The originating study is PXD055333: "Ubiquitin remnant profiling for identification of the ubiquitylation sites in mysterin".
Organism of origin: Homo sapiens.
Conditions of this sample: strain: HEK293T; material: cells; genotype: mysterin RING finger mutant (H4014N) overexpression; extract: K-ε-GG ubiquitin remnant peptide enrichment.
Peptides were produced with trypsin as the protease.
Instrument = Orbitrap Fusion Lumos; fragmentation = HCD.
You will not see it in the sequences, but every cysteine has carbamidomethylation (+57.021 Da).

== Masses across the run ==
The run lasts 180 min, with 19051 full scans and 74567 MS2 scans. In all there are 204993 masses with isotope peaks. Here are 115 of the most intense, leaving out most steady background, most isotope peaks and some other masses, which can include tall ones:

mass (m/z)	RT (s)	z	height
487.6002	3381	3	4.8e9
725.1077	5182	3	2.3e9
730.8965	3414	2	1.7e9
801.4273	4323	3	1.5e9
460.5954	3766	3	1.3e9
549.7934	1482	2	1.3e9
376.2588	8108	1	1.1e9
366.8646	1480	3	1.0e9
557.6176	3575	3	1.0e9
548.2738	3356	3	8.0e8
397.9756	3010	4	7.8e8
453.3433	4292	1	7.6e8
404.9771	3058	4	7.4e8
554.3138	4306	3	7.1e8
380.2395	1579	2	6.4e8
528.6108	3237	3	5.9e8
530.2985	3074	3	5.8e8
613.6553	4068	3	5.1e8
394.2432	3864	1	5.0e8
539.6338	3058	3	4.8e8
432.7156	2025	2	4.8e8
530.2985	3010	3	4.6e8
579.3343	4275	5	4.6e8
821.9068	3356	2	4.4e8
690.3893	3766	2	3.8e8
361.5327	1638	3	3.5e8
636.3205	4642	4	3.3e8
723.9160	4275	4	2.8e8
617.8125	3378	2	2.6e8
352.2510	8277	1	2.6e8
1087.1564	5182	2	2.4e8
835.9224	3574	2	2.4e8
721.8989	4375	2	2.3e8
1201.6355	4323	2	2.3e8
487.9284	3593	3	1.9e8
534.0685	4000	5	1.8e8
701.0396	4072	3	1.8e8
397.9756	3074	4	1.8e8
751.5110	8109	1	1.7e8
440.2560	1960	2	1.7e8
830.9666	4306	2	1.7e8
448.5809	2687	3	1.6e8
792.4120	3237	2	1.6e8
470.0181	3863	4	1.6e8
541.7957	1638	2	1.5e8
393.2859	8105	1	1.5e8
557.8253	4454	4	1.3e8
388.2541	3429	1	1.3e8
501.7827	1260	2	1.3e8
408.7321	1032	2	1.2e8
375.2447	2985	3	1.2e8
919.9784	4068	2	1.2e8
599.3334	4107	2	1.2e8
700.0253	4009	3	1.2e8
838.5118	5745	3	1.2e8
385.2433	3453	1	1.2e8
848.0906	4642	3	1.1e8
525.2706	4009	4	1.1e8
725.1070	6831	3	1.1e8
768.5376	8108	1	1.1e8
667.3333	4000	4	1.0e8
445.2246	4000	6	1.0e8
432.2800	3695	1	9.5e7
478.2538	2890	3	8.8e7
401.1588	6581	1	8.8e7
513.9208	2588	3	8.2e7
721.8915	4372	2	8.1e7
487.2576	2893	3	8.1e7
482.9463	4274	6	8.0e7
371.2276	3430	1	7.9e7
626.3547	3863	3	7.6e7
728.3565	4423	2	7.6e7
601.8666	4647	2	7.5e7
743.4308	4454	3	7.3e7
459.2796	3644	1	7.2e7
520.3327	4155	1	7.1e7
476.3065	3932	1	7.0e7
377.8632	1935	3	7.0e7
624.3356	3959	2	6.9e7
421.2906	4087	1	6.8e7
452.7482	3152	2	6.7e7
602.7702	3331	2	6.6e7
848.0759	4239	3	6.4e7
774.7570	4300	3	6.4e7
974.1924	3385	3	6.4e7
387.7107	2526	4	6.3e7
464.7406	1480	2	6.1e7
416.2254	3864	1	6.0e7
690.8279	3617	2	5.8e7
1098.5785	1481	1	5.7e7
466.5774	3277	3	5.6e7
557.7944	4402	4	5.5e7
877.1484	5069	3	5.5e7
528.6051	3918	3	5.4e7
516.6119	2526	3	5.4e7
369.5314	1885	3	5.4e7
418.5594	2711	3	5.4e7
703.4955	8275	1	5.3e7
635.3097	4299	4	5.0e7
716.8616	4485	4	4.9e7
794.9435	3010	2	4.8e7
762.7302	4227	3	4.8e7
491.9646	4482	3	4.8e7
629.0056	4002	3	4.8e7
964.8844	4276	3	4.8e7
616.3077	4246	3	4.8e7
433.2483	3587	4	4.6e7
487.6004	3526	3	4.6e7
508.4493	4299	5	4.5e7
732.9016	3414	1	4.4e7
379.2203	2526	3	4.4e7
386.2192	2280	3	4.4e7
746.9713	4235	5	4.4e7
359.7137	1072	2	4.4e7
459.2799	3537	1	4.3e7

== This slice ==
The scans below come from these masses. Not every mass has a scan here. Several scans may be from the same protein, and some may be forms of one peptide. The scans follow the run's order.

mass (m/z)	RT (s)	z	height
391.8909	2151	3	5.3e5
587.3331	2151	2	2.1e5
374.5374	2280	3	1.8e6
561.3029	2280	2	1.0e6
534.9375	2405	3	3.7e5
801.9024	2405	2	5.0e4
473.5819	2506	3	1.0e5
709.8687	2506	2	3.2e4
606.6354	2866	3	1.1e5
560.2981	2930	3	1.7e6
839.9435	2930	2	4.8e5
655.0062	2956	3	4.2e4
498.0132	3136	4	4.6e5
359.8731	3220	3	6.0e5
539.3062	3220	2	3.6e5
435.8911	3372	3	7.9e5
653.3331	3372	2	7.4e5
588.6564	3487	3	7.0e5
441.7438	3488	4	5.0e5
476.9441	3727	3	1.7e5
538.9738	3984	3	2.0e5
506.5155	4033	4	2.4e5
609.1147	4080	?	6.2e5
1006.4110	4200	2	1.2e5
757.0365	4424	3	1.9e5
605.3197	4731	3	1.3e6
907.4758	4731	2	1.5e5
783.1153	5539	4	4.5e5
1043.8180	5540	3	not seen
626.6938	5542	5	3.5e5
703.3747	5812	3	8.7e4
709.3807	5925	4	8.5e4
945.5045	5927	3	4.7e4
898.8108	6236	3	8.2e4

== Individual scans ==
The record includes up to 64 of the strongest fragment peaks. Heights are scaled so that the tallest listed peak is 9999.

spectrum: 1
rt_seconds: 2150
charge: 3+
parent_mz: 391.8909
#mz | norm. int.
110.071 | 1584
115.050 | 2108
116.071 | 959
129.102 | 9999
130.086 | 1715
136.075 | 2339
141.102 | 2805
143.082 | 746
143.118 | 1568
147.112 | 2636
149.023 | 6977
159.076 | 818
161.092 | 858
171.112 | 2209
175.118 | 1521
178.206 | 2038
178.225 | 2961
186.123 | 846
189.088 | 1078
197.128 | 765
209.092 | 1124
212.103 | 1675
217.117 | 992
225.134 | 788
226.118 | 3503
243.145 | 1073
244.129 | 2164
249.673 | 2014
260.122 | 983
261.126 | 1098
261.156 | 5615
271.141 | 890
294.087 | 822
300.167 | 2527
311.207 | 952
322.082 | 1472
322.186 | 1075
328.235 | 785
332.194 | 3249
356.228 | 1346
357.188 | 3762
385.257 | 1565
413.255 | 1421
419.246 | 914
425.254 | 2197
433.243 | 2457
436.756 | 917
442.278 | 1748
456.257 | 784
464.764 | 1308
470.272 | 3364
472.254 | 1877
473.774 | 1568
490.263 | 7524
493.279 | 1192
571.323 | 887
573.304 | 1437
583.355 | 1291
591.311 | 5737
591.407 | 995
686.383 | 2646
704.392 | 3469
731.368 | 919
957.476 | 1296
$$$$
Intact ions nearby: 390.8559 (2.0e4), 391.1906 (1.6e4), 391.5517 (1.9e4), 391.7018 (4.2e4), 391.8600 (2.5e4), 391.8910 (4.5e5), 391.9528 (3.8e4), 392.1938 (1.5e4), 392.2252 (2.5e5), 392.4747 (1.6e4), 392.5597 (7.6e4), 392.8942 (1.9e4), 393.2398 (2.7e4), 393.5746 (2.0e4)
ID: LGGK(gg)LTGTANK
Estimated confidence: confident, 99%
Lower-ranked matches: none
Identified fragments:
y1: 147.112
y2: 261.156
y3: 332.194
y4: 433.243
y5: 490.263
y6: 591.311
y7: 704.392
y8++: 473.774
b2: 171.112
b4: 470.272
b5: 583.355
y1-H2O: 129.102
y1-NH3: 130.086
y2-H2O: 243.145
y2-NH3: 244.129
y5-H2O: 472.254
y6-H2O: 573.304
y7-H2O: 686.383
y8-H2O++: 464.764
y9-H2O++: 493.279
a2: 143.118
a4: 442.278
GG internal: 115.050
TG internal: 159.076
TGT internal: 260.122
GK(gg) internal: 300.167
K(gg)L-CO internal: 328.235
K(gg)L internal: 356.228
GGK(gg) internal: 357.188

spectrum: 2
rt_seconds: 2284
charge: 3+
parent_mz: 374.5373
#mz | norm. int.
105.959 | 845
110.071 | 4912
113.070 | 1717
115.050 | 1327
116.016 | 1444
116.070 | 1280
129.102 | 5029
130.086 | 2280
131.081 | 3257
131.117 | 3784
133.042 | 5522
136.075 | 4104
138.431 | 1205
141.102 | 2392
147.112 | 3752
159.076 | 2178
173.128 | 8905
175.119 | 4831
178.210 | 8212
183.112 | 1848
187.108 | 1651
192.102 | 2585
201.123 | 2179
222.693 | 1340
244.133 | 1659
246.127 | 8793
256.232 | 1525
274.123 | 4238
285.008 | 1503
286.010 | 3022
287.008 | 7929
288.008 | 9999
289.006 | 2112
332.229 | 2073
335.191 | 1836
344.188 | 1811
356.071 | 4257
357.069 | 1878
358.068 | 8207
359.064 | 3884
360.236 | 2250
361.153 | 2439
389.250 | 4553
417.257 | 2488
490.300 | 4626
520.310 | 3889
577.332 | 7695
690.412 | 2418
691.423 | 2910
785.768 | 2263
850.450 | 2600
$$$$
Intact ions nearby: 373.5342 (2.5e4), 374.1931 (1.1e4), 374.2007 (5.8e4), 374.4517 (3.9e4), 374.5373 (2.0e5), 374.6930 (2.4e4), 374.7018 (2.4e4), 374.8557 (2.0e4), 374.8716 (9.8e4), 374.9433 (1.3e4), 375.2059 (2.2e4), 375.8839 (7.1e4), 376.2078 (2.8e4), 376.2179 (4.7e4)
ID: ASLCISTK(gg)K
Estimated confidence: confident, 99%
Lower-ranked matches: none
Identified fragments:
y1: 147.112
y2: 389.250
y3: 490.300
y4: 577.332
y5: 690.412
y6: 850.450
b2: 159.076
y1-H2O: 129.102
y1-NH3: 130.086
a2: 131.081
imm(C(cam)): 133.042

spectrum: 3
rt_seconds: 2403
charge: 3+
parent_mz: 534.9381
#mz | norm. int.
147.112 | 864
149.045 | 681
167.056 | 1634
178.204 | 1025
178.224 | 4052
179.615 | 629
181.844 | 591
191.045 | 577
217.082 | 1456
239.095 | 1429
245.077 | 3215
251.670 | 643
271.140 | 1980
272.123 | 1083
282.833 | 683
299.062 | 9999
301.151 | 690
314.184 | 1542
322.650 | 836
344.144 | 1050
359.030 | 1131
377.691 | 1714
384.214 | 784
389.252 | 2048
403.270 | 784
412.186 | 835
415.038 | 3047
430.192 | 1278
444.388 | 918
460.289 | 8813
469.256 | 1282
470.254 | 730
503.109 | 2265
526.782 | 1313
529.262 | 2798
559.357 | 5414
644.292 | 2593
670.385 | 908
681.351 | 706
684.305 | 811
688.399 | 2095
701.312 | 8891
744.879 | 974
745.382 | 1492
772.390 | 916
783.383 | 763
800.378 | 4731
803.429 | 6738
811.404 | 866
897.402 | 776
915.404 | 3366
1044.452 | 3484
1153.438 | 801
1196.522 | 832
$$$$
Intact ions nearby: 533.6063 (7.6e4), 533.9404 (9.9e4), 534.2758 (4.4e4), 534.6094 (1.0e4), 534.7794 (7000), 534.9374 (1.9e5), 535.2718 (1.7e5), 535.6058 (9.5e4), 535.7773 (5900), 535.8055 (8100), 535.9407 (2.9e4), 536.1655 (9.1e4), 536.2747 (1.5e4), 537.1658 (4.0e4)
ID: KGDEVDGVDEVAK(gg)K
Estimated confidence: confident, 99%
Lower-ranked matches: none
Identified fragments:
y1: 147.112
y2: 389.252
y3: 460.289
y4: 559.357
y5: 688.399
y6: 803.429
b3: 301.151
b4: 430.192
b5: 529.262
b6: 644.292
b6++: 322.650
b7: 701.312
b8: 800.378
b9: 915.404
b10: 1044.452
y5-H2O: 670.385
b4-H2O: 412.186
b9-H2O: 897.402
a8: 772.390
DE-CO internal: 217.082
DE internal: 245.077
VDG internal: 272.123
AK(gg) internal: 314.184
DEV internal: 344.144

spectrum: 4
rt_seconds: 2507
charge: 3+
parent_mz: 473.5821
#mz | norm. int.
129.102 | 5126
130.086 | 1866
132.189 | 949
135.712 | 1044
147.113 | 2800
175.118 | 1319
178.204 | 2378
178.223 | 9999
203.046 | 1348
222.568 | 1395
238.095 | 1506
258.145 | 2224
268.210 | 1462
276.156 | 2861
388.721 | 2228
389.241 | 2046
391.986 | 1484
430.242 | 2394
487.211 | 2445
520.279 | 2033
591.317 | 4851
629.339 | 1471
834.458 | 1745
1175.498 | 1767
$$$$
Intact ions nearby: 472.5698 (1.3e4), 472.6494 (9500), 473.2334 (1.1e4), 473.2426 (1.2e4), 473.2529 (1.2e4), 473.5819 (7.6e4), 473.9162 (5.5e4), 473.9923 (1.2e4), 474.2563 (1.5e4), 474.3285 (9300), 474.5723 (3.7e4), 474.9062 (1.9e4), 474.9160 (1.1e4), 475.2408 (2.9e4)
ID: NKDEVK(gg)AMIEK
Estimated confidence: probable, 95%
Lower-ranked matches: none
Identified fragments:
y1: 147.113
y2: 276.156
y3: 389.241
y4: 520.279
y5: 591.317
b4: 487.211
y1-H2O: 129.102
y1-NH3: 130.086
y2-H2O: 258.145

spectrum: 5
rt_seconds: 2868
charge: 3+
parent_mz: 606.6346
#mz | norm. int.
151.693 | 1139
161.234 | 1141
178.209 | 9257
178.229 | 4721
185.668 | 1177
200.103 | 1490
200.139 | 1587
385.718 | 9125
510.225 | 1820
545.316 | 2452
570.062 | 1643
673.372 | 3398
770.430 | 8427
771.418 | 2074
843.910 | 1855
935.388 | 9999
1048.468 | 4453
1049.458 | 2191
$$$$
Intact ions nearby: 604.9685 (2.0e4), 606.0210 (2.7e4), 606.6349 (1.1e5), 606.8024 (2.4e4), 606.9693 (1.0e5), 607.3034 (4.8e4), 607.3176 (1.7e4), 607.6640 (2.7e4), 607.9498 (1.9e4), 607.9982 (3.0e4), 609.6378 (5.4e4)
ID: (pyro)-QDAQSLHGDIPQK(gg)QR
Estimated confidence: probable, 90%
Lower-ranked matches: none
Identified fragments:
y3: 545.316
y4: 673.372
y5: 770.430
y5++: 385.718
b9: 935.388
b10: 1048.468
AQ internal: 200.103

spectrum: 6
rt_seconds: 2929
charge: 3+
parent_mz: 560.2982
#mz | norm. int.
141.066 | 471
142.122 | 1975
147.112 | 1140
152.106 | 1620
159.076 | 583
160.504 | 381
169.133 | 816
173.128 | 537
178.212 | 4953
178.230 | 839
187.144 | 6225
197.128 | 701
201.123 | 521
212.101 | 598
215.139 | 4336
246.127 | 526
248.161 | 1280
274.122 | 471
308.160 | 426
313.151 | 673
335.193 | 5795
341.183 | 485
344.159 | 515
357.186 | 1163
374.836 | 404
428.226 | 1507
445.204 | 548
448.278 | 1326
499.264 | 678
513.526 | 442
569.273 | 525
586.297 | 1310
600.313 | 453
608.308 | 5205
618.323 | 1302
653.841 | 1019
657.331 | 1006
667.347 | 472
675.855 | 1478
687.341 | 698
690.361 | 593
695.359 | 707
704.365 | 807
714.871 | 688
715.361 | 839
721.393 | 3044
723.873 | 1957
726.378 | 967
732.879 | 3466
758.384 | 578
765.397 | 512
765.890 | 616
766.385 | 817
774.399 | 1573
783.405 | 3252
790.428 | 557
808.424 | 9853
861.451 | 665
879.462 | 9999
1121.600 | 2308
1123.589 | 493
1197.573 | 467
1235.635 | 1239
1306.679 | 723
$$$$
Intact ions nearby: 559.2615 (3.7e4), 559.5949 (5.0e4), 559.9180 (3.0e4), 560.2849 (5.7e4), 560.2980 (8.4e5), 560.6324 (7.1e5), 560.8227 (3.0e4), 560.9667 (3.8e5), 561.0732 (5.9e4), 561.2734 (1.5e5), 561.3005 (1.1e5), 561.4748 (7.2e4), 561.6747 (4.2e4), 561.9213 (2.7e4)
ID: LTGTANK(gg)ASLCISTK
Estimated confidence: confident, 99%
Lower-ranked matches: none
Identified fragments:
y1: 147.112
y2: 248.161
y3: 335.193
y4: 448.278
y5: 608.308
y6: 721.393
y7: 808.424
y8: 879.462
y9: 1121.600
y10: 1235.635
y10++: 618.323
y11: 1306.679
y11++: 653.841
y12++: 704.365
y13++: 732.879
y14++: 783.405
b2: 215.139
y8-H2O: 861.451
y12-H2O++: 695.359
y13-H2O++: 723.873
y14-H2O++: 774.399
b2-H2O: 197.128
b14-NH3++: 758.384
a2: 187.144
TG-H2O internal: 141.066
TG internal: 159.076
SL-CO internal: 173.128
SL internal: 201.123
LC-CO internal: 246.127
LC internal: 274.122
GTAN internal: 344.159
NK(gg) internal: 357.186
ANK(gg) internal: 428.226
ANK(gg)A internal: 499.264

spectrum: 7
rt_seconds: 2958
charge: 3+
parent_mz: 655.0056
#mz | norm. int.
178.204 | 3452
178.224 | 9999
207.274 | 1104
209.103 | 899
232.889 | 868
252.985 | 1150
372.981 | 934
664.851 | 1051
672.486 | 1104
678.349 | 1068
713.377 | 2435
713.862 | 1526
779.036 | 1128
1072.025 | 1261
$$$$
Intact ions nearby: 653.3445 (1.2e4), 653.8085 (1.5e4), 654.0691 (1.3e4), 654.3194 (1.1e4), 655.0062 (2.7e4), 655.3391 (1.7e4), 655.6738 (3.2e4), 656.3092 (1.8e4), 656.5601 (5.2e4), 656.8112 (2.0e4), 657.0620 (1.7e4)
ID: AHLSEPPPGK(gg)EGPLTYR
Estimated confidence: possible, 60%
Lower-ranked matches: none
Identified fragments:
y11++: 664.851
y12++: 713.377
b2: 209.103

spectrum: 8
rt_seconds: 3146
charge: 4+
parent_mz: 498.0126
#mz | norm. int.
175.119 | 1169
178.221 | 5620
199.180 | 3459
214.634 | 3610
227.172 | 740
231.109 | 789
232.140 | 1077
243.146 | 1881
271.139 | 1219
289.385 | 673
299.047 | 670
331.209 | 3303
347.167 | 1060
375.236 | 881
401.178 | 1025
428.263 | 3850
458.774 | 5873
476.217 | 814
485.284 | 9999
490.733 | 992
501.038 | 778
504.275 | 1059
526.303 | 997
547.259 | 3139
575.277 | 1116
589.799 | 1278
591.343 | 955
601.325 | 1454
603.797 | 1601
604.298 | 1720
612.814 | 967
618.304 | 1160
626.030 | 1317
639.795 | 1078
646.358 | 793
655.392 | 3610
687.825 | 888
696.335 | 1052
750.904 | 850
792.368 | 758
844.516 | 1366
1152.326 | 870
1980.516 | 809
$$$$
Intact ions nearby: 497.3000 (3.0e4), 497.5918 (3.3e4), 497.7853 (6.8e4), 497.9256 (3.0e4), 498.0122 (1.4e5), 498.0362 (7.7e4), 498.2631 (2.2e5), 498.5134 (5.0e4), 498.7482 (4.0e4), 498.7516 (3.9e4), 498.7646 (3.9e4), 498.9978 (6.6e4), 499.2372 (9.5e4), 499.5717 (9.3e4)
ID: DK(gg)QNLHENLQGLGPGVR
Estimated confidence: confident, 99%
Lower-ranked matches: none
Identified fragments:
y1: 175.119
y3: 331.209
y4: 428.263
y4++: 214.634
y5: 485.284
y5++: 243.146
y7: 655.392
b8++: 547.259
b9++: 603.797
b11++: 696.335
b11-NH3++: 687.825
b9++ M+1: 604.298

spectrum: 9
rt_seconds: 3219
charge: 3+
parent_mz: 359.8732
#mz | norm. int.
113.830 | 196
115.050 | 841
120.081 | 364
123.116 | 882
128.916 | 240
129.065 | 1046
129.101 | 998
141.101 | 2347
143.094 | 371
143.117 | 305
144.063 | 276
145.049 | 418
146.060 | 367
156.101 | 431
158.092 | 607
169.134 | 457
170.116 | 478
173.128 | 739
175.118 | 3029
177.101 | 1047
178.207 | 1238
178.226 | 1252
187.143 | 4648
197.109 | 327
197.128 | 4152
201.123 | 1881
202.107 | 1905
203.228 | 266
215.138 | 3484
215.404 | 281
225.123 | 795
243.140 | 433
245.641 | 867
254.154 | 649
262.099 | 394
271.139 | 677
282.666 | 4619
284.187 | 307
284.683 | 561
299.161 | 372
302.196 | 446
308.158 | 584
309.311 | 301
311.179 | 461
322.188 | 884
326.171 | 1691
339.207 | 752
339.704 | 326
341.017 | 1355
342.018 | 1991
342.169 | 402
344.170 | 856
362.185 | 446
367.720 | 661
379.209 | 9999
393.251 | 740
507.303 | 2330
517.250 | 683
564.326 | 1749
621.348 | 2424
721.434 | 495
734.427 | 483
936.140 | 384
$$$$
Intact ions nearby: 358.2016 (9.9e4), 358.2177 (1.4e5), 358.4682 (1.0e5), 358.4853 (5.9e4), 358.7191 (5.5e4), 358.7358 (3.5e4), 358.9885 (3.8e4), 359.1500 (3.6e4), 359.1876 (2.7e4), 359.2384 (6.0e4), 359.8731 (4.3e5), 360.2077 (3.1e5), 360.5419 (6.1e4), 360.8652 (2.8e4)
ID: EITLK(gg)GFR
Estimated confidence: confident, 99%
Lower-ranked matches: none
Identified fragments:
y1: 175.118
y2: 322.188
y3: 379.209
y4: 621.348
y4++: 311.179
y5: 734.427
y5++: 367.720
y1-NH3: 158.092
y3-NH3: 362.185
b2-H2O: 225.123
b3-H2O: 326.171
a2: 215.138
imm(F): 120.081

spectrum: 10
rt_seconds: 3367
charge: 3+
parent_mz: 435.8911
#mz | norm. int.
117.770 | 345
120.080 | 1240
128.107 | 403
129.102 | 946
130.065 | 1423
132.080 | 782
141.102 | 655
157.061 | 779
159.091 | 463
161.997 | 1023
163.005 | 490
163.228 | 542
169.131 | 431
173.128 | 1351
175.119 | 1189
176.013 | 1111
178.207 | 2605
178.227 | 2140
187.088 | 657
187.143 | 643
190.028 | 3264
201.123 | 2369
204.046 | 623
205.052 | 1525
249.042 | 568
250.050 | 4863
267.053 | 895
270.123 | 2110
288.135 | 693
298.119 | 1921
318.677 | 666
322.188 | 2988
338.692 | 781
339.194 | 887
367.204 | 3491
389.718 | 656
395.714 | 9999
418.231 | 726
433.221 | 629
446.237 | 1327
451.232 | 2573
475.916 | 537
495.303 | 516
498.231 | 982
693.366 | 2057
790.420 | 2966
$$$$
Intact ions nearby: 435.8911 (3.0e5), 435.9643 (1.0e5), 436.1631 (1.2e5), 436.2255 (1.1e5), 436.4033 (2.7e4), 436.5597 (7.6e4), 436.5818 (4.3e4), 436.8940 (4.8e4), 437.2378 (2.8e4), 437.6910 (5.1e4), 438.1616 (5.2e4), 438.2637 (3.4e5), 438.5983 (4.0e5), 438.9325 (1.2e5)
ID: EWVTPK(gg)EFR
Estimated confidence: confident, 99%
Lower-ranked matches: none
Identified fragments:
y1: 175.119
y2: 322.188
y3: 451.232
y4: 693.366
y5: 790.420
y5++: 395.714
y6++: 446.237
y3-H2O: 433.221
b2-H2O: 298.119
b4-H2O: 498.231
a2: 288.135
VT-CO internal: 173.128
VT internal: 201.123
imm(F): 120.080
imm(W): 159.091

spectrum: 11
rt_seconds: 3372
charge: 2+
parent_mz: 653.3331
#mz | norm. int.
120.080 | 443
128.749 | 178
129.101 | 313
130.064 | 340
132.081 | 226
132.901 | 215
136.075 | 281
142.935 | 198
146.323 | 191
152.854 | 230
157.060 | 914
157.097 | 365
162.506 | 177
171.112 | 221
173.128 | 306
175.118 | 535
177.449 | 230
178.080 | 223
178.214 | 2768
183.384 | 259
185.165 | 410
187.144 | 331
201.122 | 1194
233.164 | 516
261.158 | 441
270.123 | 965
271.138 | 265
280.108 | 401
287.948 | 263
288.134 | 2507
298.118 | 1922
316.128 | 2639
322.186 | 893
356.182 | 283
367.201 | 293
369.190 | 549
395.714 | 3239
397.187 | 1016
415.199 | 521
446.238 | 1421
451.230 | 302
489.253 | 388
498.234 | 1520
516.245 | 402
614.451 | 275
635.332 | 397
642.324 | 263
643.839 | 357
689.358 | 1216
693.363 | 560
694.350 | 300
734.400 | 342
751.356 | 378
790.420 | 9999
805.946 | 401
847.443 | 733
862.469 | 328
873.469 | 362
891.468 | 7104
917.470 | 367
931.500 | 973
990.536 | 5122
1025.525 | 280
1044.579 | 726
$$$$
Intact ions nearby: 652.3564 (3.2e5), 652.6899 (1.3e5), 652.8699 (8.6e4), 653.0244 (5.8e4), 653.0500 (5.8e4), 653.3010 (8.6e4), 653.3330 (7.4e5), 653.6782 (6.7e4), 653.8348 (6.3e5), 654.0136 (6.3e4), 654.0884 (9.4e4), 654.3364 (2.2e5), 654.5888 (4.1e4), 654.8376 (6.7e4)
Same neutral mass as scan 10, at another charge and at about the same time. Shared peaks include scan 10's y1, y2, y3, y4, y5, y5++ and y6++.
ID: EWVTPK(gg)EFR
Estimated confidence: confident, 99%
Lower-ranked matches: none
Identified fragments:
y1: 175.118
y2: 322.186
y3: 451.230
y4: 693.363
y5: 790.420
y5++: 395.714
y6: 891.468
y6++: 446.238
y7: 990.536
b2: 316.128
b3: 415.199
b4: 516.245
b2-H2O: 298.118
b3-H2O: 397.187
b4-H2O: 498.234
a2: 288.134
VT-CO internal: 173.128
VT internal: 201.122
imm(F): 120.080

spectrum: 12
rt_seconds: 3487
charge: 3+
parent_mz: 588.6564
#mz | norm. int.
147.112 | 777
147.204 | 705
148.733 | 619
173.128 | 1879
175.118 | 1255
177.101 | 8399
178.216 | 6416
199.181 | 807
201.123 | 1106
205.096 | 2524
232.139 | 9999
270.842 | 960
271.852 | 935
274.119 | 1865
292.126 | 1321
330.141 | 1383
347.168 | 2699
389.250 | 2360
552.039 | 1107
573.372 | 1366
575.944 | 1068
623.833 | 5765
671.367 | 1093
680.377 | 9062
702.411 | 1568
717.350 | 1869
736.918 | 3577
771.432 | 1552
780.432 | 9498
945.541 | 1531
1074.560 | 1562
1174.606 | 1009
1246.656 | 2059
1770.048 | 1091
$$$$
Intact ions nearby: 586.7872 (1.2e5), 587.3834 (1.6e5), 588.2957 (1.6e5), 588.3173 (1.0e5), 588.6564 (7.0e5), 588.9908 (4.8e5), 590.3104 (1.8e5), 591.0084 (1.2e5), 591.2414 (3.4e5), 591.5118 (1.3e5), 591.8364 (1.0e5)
ID: GFSLLATEDKEALK(gg)K
Estimated confidence: confident, 98%
Lower-ranked matches: none
Identified fragments:
y1: 147.112
y2: 389.250
y4: 573.372
y5: 702.411
y7: 945.541
y8: 1074.560
y10: 1246.656
y10++: 623.833
y11++: 680.377
y12++: 736.918
y13++: 780.432
b2: 205.096
b3: 292.126
y11-H2O++: 671.367
y13-H2O++: 771.432
b3-H2O: 274.119
a2: 177.101
SL-CO internal: 173.128
SL internal: 201.123

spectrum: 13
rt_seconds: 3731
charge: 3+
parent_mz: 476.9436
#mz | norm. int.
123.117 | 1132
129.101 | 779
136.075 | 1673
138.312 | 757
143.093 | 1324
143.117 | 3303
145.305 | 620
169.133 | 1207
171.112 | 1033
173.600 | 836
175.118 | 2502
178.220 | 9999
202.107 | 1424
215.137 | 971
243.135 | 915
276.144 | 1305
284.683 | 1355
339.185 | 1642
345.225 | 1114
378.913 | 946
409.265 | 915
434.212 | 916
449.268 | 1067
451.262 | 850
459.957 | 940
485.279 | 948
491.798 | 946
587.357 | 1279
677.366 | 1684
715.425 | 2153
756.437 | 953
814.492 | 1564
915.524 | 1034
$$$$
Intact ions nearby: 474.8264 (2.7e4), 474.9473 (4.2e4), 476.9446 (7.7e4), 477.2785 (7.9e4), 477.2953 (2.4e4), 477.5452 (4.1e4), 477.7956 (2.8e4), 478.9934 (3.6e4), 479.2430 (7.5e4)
ID: GLLETTVQK(gg)VAR
Estimated confidence: confident, 99%
Lower-ranked matches: none
Identified fragments:
y1: 175.118
y3: 345.225
y4: 587.357
y5: 715.425
y6: 814.492
y7: 915.524
b2: 171.112
y7-H2O++: 449.268
a2: 143.117

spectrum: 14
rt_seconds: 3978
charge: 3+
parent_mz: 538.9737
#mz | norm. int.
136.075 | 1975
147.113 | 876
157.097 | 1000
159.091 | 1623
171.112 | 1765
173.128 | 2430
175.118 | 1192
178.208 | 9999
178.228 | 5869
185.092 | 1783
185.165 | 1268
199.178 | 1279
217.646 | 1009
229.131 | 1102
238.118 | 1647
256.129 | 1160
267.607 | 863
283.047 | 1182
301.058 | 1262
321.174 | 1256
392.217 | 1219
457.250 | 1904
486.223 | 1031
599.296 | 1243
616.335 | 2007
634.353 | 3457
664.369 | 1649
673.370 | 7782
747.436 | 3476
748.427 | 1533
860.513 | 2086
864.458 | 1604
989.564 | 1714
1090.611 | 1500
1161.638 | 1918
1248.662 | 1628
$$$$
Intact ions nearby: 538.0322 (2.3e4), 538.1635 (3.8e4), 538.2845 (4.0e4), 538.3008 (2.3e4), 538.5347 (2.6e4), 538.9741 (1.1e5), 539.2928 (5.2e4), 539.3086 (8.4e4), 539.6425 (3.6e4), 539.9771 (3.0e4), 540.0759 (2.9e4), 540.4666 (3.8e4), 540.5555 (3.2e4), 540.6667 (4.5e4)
ID: IGVPSATEIIK(gg)ASSK
Estimated confidence: confident, 99%
Lower-ranked matches: none
Identified fragments:
y1: 147.113
y3: 321.174
y4: 392.217
y5: 634.353
y6: 747.436
y7: 860.513
y8: 989.564
y9: 1090.611
y10: 1161.638
y11: 1248.662
y12++: 673.370
b2: 171.112
y5-H2O: 616.335
y12-H2O++: 664.369
GV internal: 157.097
PS internal: 185.092
PSA-H2O internal: 238.118
PSA internal: 256.129

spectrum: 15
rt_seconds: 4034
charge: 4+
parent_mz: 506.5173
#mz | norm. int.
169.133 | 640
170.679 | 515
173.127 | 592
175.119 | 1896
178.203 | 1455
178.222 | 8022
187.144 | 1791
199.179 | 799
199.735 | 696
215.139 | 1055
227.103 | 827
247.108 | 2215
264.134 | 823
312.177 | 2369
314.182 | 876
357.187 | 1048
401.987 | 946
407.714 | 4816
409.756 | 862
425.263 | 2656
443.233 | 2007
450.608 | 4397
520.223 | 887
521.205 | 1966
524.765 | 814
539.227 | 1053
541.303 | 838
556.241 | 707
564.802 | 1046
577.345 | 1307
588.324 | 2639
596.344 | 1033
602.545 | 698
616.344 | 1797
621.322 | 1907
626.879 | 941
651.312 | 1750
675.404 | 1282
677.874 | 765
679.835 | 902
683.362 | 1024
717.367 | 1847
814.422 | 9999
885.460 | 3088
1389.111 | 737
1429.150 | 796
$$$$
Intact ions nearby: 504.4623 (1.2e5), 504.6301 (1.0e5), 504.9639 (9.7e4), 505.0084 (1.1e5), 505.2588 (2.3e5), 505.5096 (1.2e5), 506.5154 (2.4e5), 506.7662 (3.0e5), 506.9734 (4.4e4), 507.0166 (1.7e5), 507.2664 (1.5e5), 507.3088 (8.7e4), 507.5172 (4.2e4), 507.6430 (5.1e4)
ID: QYYTLLNK(gg)APEYLHR
Estimated confidence: confident, 99%
Lower-ranked matches: none
Identified fragments:
y1: 175.119
y2: 312.177
y3: 425.263
y4: 588.324
y5: 717.367
y6: 814.422
y6++: 407.714
y7: 885.460
y7++: 443.233
y9++: 621.322
b4: 556.241
b5-H2O: 651.312
a2: 264.134
TL-CO internal: 187.144
TL internal: 215.139
PE internal: 227.103
K(gg)A internal: 314.182
NK(gg) internal: 357.187

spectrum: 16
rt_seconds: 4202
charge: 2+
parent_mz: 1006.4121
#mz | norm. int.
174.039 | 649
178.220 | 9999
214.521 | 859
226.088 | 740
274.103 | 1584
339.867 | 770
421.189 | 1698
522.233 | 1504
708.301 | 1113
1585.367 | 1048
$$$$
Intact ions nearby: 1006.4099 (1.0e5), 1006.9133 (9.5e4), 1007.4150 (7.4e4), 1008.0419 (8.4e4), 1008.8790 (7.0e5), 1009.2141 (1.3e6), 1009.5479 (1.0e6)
ID: SDAYYCTGDVTAWTK(gg)C
Estimated confidence: probable, 90%
Lower-ranked matches: none
Identified fragments:
y2: 421.189
y3: 522.233
y4: 708.301
b3: 274.103

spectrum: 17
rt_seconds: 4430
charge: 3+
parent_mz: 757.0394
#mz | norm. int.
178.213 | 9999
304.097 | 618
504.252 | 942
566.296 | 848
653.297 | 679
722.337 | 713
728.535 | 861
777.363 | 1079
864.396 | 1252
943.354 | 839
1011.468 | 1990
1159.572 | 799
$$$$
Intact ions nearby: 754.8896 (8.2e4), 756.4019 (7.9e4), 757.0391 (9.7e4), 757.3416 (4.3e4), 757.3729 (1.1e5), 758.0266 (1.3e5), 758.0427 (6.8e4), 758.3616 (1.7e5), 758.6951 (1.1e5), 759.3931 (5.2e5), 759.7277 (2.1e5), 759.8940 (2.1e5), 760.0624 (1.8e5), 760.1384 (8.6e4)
ID: AALSK(gg)DPGTGFVFSCLSGQGR
Estimated confidence: probable, 90%
Lower-ranked matches: none
Identified fragments:
y5: 504.252
y7: 777.363
y8: 864.396
y9: 1011.468
b11: 1159.572

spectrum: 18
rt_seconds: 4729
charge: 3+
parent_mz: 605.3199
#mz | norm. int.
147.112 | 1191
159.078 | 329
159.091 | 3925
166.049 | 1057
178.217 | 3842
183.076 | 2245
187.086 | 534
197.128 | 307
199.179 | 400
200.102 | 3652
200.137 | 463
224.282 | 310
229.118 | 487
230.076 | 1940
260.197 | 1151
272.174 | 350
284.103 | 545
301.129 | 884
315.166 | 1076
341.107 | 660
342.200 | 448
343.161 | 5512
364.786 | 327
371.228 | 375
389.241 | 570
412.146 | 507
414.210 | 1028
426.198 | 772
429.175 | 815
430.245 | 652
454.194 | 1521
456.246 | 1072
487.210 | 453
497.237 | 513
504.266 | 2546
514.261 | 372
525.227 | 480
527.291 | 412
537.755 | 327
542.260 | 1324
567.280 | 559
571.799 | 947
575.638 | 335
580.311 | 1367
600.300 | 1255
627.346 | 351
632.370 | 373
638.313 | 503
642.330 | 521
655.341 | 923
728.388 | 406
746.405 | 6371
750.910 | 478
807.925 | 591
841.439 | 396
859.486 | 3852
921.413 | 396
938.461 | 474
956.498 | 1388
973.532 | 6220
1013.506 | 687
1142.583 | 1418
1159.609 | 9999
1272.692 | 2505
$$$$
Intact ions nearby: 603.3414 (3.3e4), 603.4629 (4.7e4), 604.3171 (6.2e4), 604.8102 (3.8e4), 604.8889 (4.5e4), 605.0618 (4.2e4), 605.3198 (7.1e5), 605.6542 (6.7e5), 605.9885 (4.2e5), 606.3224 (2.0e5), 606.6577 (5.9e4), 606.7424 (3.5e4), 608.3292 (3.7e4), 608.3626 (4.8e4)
ID: AQNDLIWNIK(gg)DELK
Estimated confidence: confident, 99%
Lower-ranked matches: none
Identified fragments:
y1: 147.112
y2: 260.197
y3: 389.241
y4: 504.266
y5: 746.405
y6: 859.486
y6++: 430.245
y7: 973.532
y8: 1159.609
y8++: 580.311
y9: 1272.692
y11++: 750.910
y12++: 807.925
b2: 200.102
b4: 429.175
b5: 542.260
b6: 655.341
y3-H2O: 371.228
y5-H2O: 728.388
y7-NH3: 956.498
y8-NH3: 1142.583
y8-NH3++: 571.799
b2-NH3: 183.076
b4-NH3: 412.146
b5-NH3: 525.227
b6-NH3: 638.313
a5: 514.261
a6: 627.346
DL internal: 229.118
ND internal: 230.076
WN internal: 301.129
DLI internal: 342.200
NDL internal: 343.161
IWN internal: 414.210
NDLI internal: 456.246
IK(gg)DE internal: 600.300
imm(W): 159.091

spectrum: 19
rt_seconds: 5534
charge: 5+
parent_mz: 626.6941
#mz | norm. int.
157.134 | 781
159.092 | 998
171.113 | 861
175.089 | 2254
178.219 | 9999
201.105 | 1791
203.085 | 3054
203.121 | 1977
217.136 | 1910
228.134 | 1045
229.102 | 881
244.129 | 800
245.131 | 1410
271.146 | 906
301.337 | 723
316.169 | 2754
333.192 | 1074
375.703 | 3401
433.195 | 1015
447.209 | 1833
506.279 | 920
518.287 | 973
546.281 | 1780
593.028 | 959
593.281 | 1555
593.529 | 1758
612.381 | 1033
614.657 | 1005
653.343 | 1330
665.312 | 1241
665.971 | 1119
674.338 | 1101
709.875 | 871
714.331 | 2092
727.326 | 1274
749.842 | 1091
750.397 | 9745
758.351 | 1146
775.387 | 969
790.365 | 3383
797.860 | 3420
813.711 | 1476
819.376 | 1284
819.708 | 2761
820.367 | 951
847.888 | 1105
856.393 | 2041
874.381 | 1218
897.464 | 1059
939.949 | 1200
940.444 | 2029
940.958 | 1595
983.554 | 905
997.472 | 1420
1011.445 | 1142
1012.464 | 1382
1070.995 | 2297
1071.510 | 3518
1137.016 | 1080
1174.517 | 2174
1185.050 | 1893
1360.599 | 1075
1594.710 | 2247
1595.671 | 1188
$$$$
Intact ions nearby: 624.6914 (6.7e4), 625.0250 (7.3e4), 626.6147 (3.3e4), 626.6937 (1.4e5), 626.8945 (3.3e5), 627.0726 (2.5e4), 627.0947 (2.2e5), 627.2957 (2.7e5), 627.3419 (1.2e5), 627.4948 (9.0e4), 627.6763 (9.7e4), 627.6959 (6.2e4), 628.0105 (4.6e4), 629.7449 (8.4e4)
ID: MAIMVQSPMFDGKVPHWYHFSCFWK
Estimated confidence: confident, 99%
Lower-ranked matches: none
Identified fragments:
y2: 333.192
y5: 727.326
y6: 874.381
y7: 1011.445
y8: 1174.517
y9: 1360.599
y11: 1594.710
y11++: 797.860
y14++: 939.949
y15++: 997.472
y15+++: 665.312
y16++: 1070.995
y16+++: 714.331
y18++: 1185.050
y18+++: 790.365
y19+++: 819.376
b2: 203.085
b3: 316.169
b4: 447.209
b5: 546.281
b6: 674.338
y6-H2O: 856.393
a2: 175.089
a5: 518.287
imm(W): 159.092
y19+++ M+1: 819.708
y14++ M+1: 940.444

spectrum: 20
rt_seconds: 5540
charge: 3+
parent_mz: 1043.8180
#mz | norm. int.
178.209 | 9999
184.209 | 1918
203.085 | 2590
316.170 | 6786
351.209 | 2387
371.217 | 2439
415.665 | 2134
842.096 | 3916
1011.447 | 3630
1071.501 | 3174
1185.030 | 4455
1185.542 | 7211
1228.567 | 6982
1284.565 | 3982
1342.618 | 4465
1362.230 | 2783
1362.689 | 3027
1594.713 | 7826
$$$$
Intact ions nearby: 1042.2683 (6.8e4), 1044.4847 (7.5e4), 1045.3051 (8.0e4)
Same neutral mass as scan 19, at another charge and at about the same time. The peaks in common include that scan's b2, b3, y7, y11 and y18++.
ID: MAIMVQSPMFDGKVPHWYHFSCFWK
Estimated confidence: probable, 90%
Lower-ranked matches: none
Identified fragments:
y7: 1011.447
y11: 1594.713
y18++: 1185.030
y19++: 1228.567
b2: 203.085
b3: 316.170
y18++ M+1: 1185.542

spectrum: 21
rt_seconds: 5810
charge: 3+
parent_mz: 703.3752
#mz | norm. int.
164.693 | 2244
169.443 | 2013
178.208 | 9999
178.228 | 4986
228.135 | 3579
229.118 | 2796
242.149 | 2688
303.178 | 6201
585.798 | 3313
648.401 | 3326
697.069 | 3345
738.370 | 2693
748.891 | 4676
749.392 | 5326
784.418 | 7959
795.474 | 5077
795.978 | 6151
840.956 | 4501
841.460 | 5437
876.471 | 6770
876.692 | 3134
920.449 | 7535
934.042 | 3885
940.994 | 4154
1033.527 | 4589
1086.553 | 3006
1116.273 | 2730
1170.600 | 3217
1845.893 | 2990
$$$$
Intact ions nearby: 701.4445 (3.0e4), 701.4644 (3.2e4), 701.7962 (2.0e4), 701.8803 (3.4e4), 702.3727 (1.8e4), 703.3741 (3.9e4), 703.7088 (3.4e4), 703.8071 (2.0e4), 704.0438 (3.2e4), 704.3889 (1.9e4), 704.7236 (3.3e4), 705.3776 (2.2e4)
ID: GAVEALAAALAHISGATSVDQR
Estimated confidence: probable, 90%
Lower-ranked matches: none
Identified fragments:
y2: 303.178
y9: 920.449
y10: 1033.527
y11: 1170.600
y11++: 585.798
y15++: 748.891
y16++: 784.418
y17++: 840.956
y18++: 876.471
y19++: 940.994
b3: 228.135
VE internal: 229.118
y15++ M+1: 749.392
y17++ M+1: 841.460

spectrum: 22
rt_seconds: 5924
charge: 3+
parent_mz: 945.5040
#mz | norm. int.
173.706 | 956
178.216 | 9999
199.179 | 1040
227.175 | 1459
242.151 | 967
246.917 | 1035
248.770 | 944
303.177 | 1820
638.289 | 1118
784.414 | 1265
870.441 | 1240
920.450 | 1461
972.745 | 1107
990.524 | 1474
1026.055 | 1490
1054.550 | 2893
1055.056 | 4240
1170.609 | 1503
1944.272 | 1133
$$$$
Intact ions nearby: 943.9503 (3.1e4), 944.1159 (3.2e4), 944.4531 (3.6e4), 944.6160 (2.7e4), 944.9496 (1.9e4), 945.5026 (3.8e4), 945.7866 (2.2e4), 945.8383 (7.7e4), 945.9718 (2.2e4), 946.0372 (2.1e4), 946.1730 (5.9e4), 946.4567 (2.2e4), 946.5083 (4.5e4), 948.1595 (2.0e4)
Against scan 21, this peptide measures about 726.39 Da heavier. Recurring here: scan 21's y2, y9 and y11.
ID: LIEEK(gg)GAVEALAAALAHISGATSVDQR
Estimated confidence: probable, 90%
Lower-ranked matches: none
Identified fragments:
y2: 303.177
y9: 920.450
y11: 1170.609
y20++: 990.524
y21++: 1026.055
y22++: 1054.550
b2: 227.175
b6: 784.414
a2: 199.179
y22++ M+1: 1055.056

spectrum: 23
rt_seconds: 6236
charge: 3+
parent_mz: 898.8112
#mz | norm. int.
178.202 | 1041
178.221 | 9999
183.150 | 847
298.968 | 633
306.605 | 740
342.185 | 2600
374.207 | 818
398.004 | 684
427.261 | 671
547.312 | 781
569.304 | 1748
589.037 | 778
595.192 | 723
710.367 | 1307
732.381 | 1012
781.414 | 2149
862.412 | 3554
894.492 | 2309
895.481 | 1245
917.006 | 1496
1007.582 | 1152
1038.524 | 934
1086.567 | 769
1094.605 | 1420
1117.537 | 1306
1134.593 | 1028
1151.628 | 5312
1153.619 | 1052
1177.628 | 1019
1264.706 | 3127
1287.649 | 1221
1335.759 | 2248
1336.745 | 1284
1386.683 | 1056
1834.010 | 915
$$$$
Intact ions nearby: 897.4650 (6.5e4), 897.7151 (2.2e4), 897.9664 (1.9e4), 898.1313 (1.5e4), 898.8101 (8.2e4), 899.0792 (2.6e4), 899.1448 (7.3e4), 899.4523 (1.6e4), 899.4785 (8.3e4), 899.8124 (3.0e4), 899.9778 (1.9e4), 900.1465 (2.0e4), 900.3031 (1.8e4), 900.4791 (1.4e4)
ID: MPIYGTAQPSAK(gg)ALGSILAYLTDAK
Estimated confidence: confident, 99%
Lower-ranked matches: none
Identified fragments:
y5: 547.312
y6: 710.367
y7: 781.414
y8: 894.492
y9: 1007.582
y10: 1094.605
y11: 1151.628
y12: 1264.706
y13: 1335.759
y17++: 917.006
b3: 342.185
b8: 862.412
b11: 1117.537
y11-NH3: 1134.593
y21-H2O++: 1086.567
PIY internal: 374.207
PSAK(gg)A internal: 569.304

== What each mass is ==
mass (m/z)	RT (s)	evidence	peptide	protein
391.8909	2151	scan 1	LGGK(gg)LTGTANK	PARP1
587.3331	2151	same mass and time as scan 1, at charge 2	LGGK(gg)LTGTANK	PARP1
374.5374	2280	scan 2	ASLCISTK(gg)K	PARP1
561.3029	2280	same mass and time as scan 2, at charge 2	ASLCISTK(gg)K	PARP1
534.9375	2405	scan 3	KGDEVDGVDEVAK(gg)K	PARP1
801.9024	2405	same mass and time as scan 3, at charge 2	KGDEVDGVDEVAK(gg)K	PARP1
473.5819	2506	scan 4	NKDEVK(gg)AMIEK	PARP1
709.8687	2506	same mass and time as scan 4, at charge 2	NKDEVK(gg)AMIEK	PARP1
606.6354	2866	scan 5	(pyro)-QDAQSLHGDIPQK(gg)QR	DDX21
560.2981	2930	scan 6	LTGTANK(gg)ASLCISTK	PARP1
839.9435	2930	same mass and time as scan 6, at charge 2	LTGTANK(gg)ASLCISTK	PARP1
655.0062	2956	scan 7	AHLSEPPPGK(gg)EGPLTYR (uncertain)	PALD1, if the peptide is right
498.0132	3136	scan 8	DK(gg)QNLHENLQGLGPGVR	PALD1
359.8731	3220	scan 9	EITLK(gg)GFR	DDX21 (or a close relative)
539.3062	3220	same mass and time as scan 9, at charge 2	EITLK(gg)GFR	DDX21 (or a close relative)
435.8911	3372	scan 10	EWVTPK(gg)EFR	PARP1
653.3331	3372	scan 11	EWVTPK(gg)EFR	PARP1
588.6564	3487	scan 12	GFSLLATEDKEALK(gg)K	PARP1
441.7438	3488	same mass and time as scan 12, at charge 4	GFSLLATEDKEALK(gg)K	PARP1
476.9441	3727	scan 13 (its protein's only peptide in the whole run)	GLLETTVQK(gg)VAR	SART1 (rests on one peptide)
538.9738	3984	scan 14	IGVPSATEIIK(gg)ASSK	DDX21
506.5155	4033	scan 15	QYYTLLNK(gg)APEYLHR	G3BP2
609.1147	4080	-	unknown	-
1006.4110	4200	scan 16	SDAYYCTGDVTAWTK(gg)C	PARP1
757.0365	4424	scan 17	AALSK(gg)DPGTGFVFSCLSGQGR	PALD1
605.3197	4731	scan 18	AQNDLIWNIK(gg)DELK	PARP1
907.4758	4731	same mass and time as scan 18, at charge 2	AQNDLIWNIK(gg)DELK	PARP1
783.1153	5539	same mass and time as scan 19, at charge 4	MAIMVQSPMFDGKVPHWYHFSCFWK	PARP1
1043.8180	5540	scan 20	MAIMVQSPMFDGKVPHWYHFSCFWK	PARP1
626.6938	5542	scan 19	MAIMVQSPMFDGKVPHWYHFSCFWK	PARP1
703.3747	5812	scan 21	GAVEALAAALAHISGATSVDQR	DDX21
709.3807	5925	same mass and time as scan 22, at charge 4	LIEEK(gg)GAVEALAAALAHISGATSVDQR	DDX21
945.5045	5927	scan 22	LIEEK(gg)GAVEALAAALAHISGATSVDQR	DDX21
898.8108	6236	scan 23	MPIYGTAQPSAK(gg)ALGSILAYLTDAK	PALD1

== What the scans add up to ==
- Scans 1, 2, 3, 4, 6, 10, 11, 12, 16, 18, 19 and 20: 10 peptides of Poly [ADP-ribose] polymerase 1 (PARP1, P09874). These scans cover residues 35-59, 183-197, 209-222, 240-253, 306-321, 332-340 and 404-434 of its 1014 residues.
- Scans 5, 9, 14, 21 and 22: 5 peptides of Nucleolar RNA helicase 2 (DDX21, Q9NR30). These scans cover residues 462-484, 563-577 and 601-627 of its 783 residues. 1 of the peptides could also come from a close relative.
- Scans 8, 17 and 23: 3 peptides of Paladin (PALD1, Q9ULE6). These scans cover residues 184-200, 512-536 and 647-667 of its 856 residues. Scan 7 may belong here too.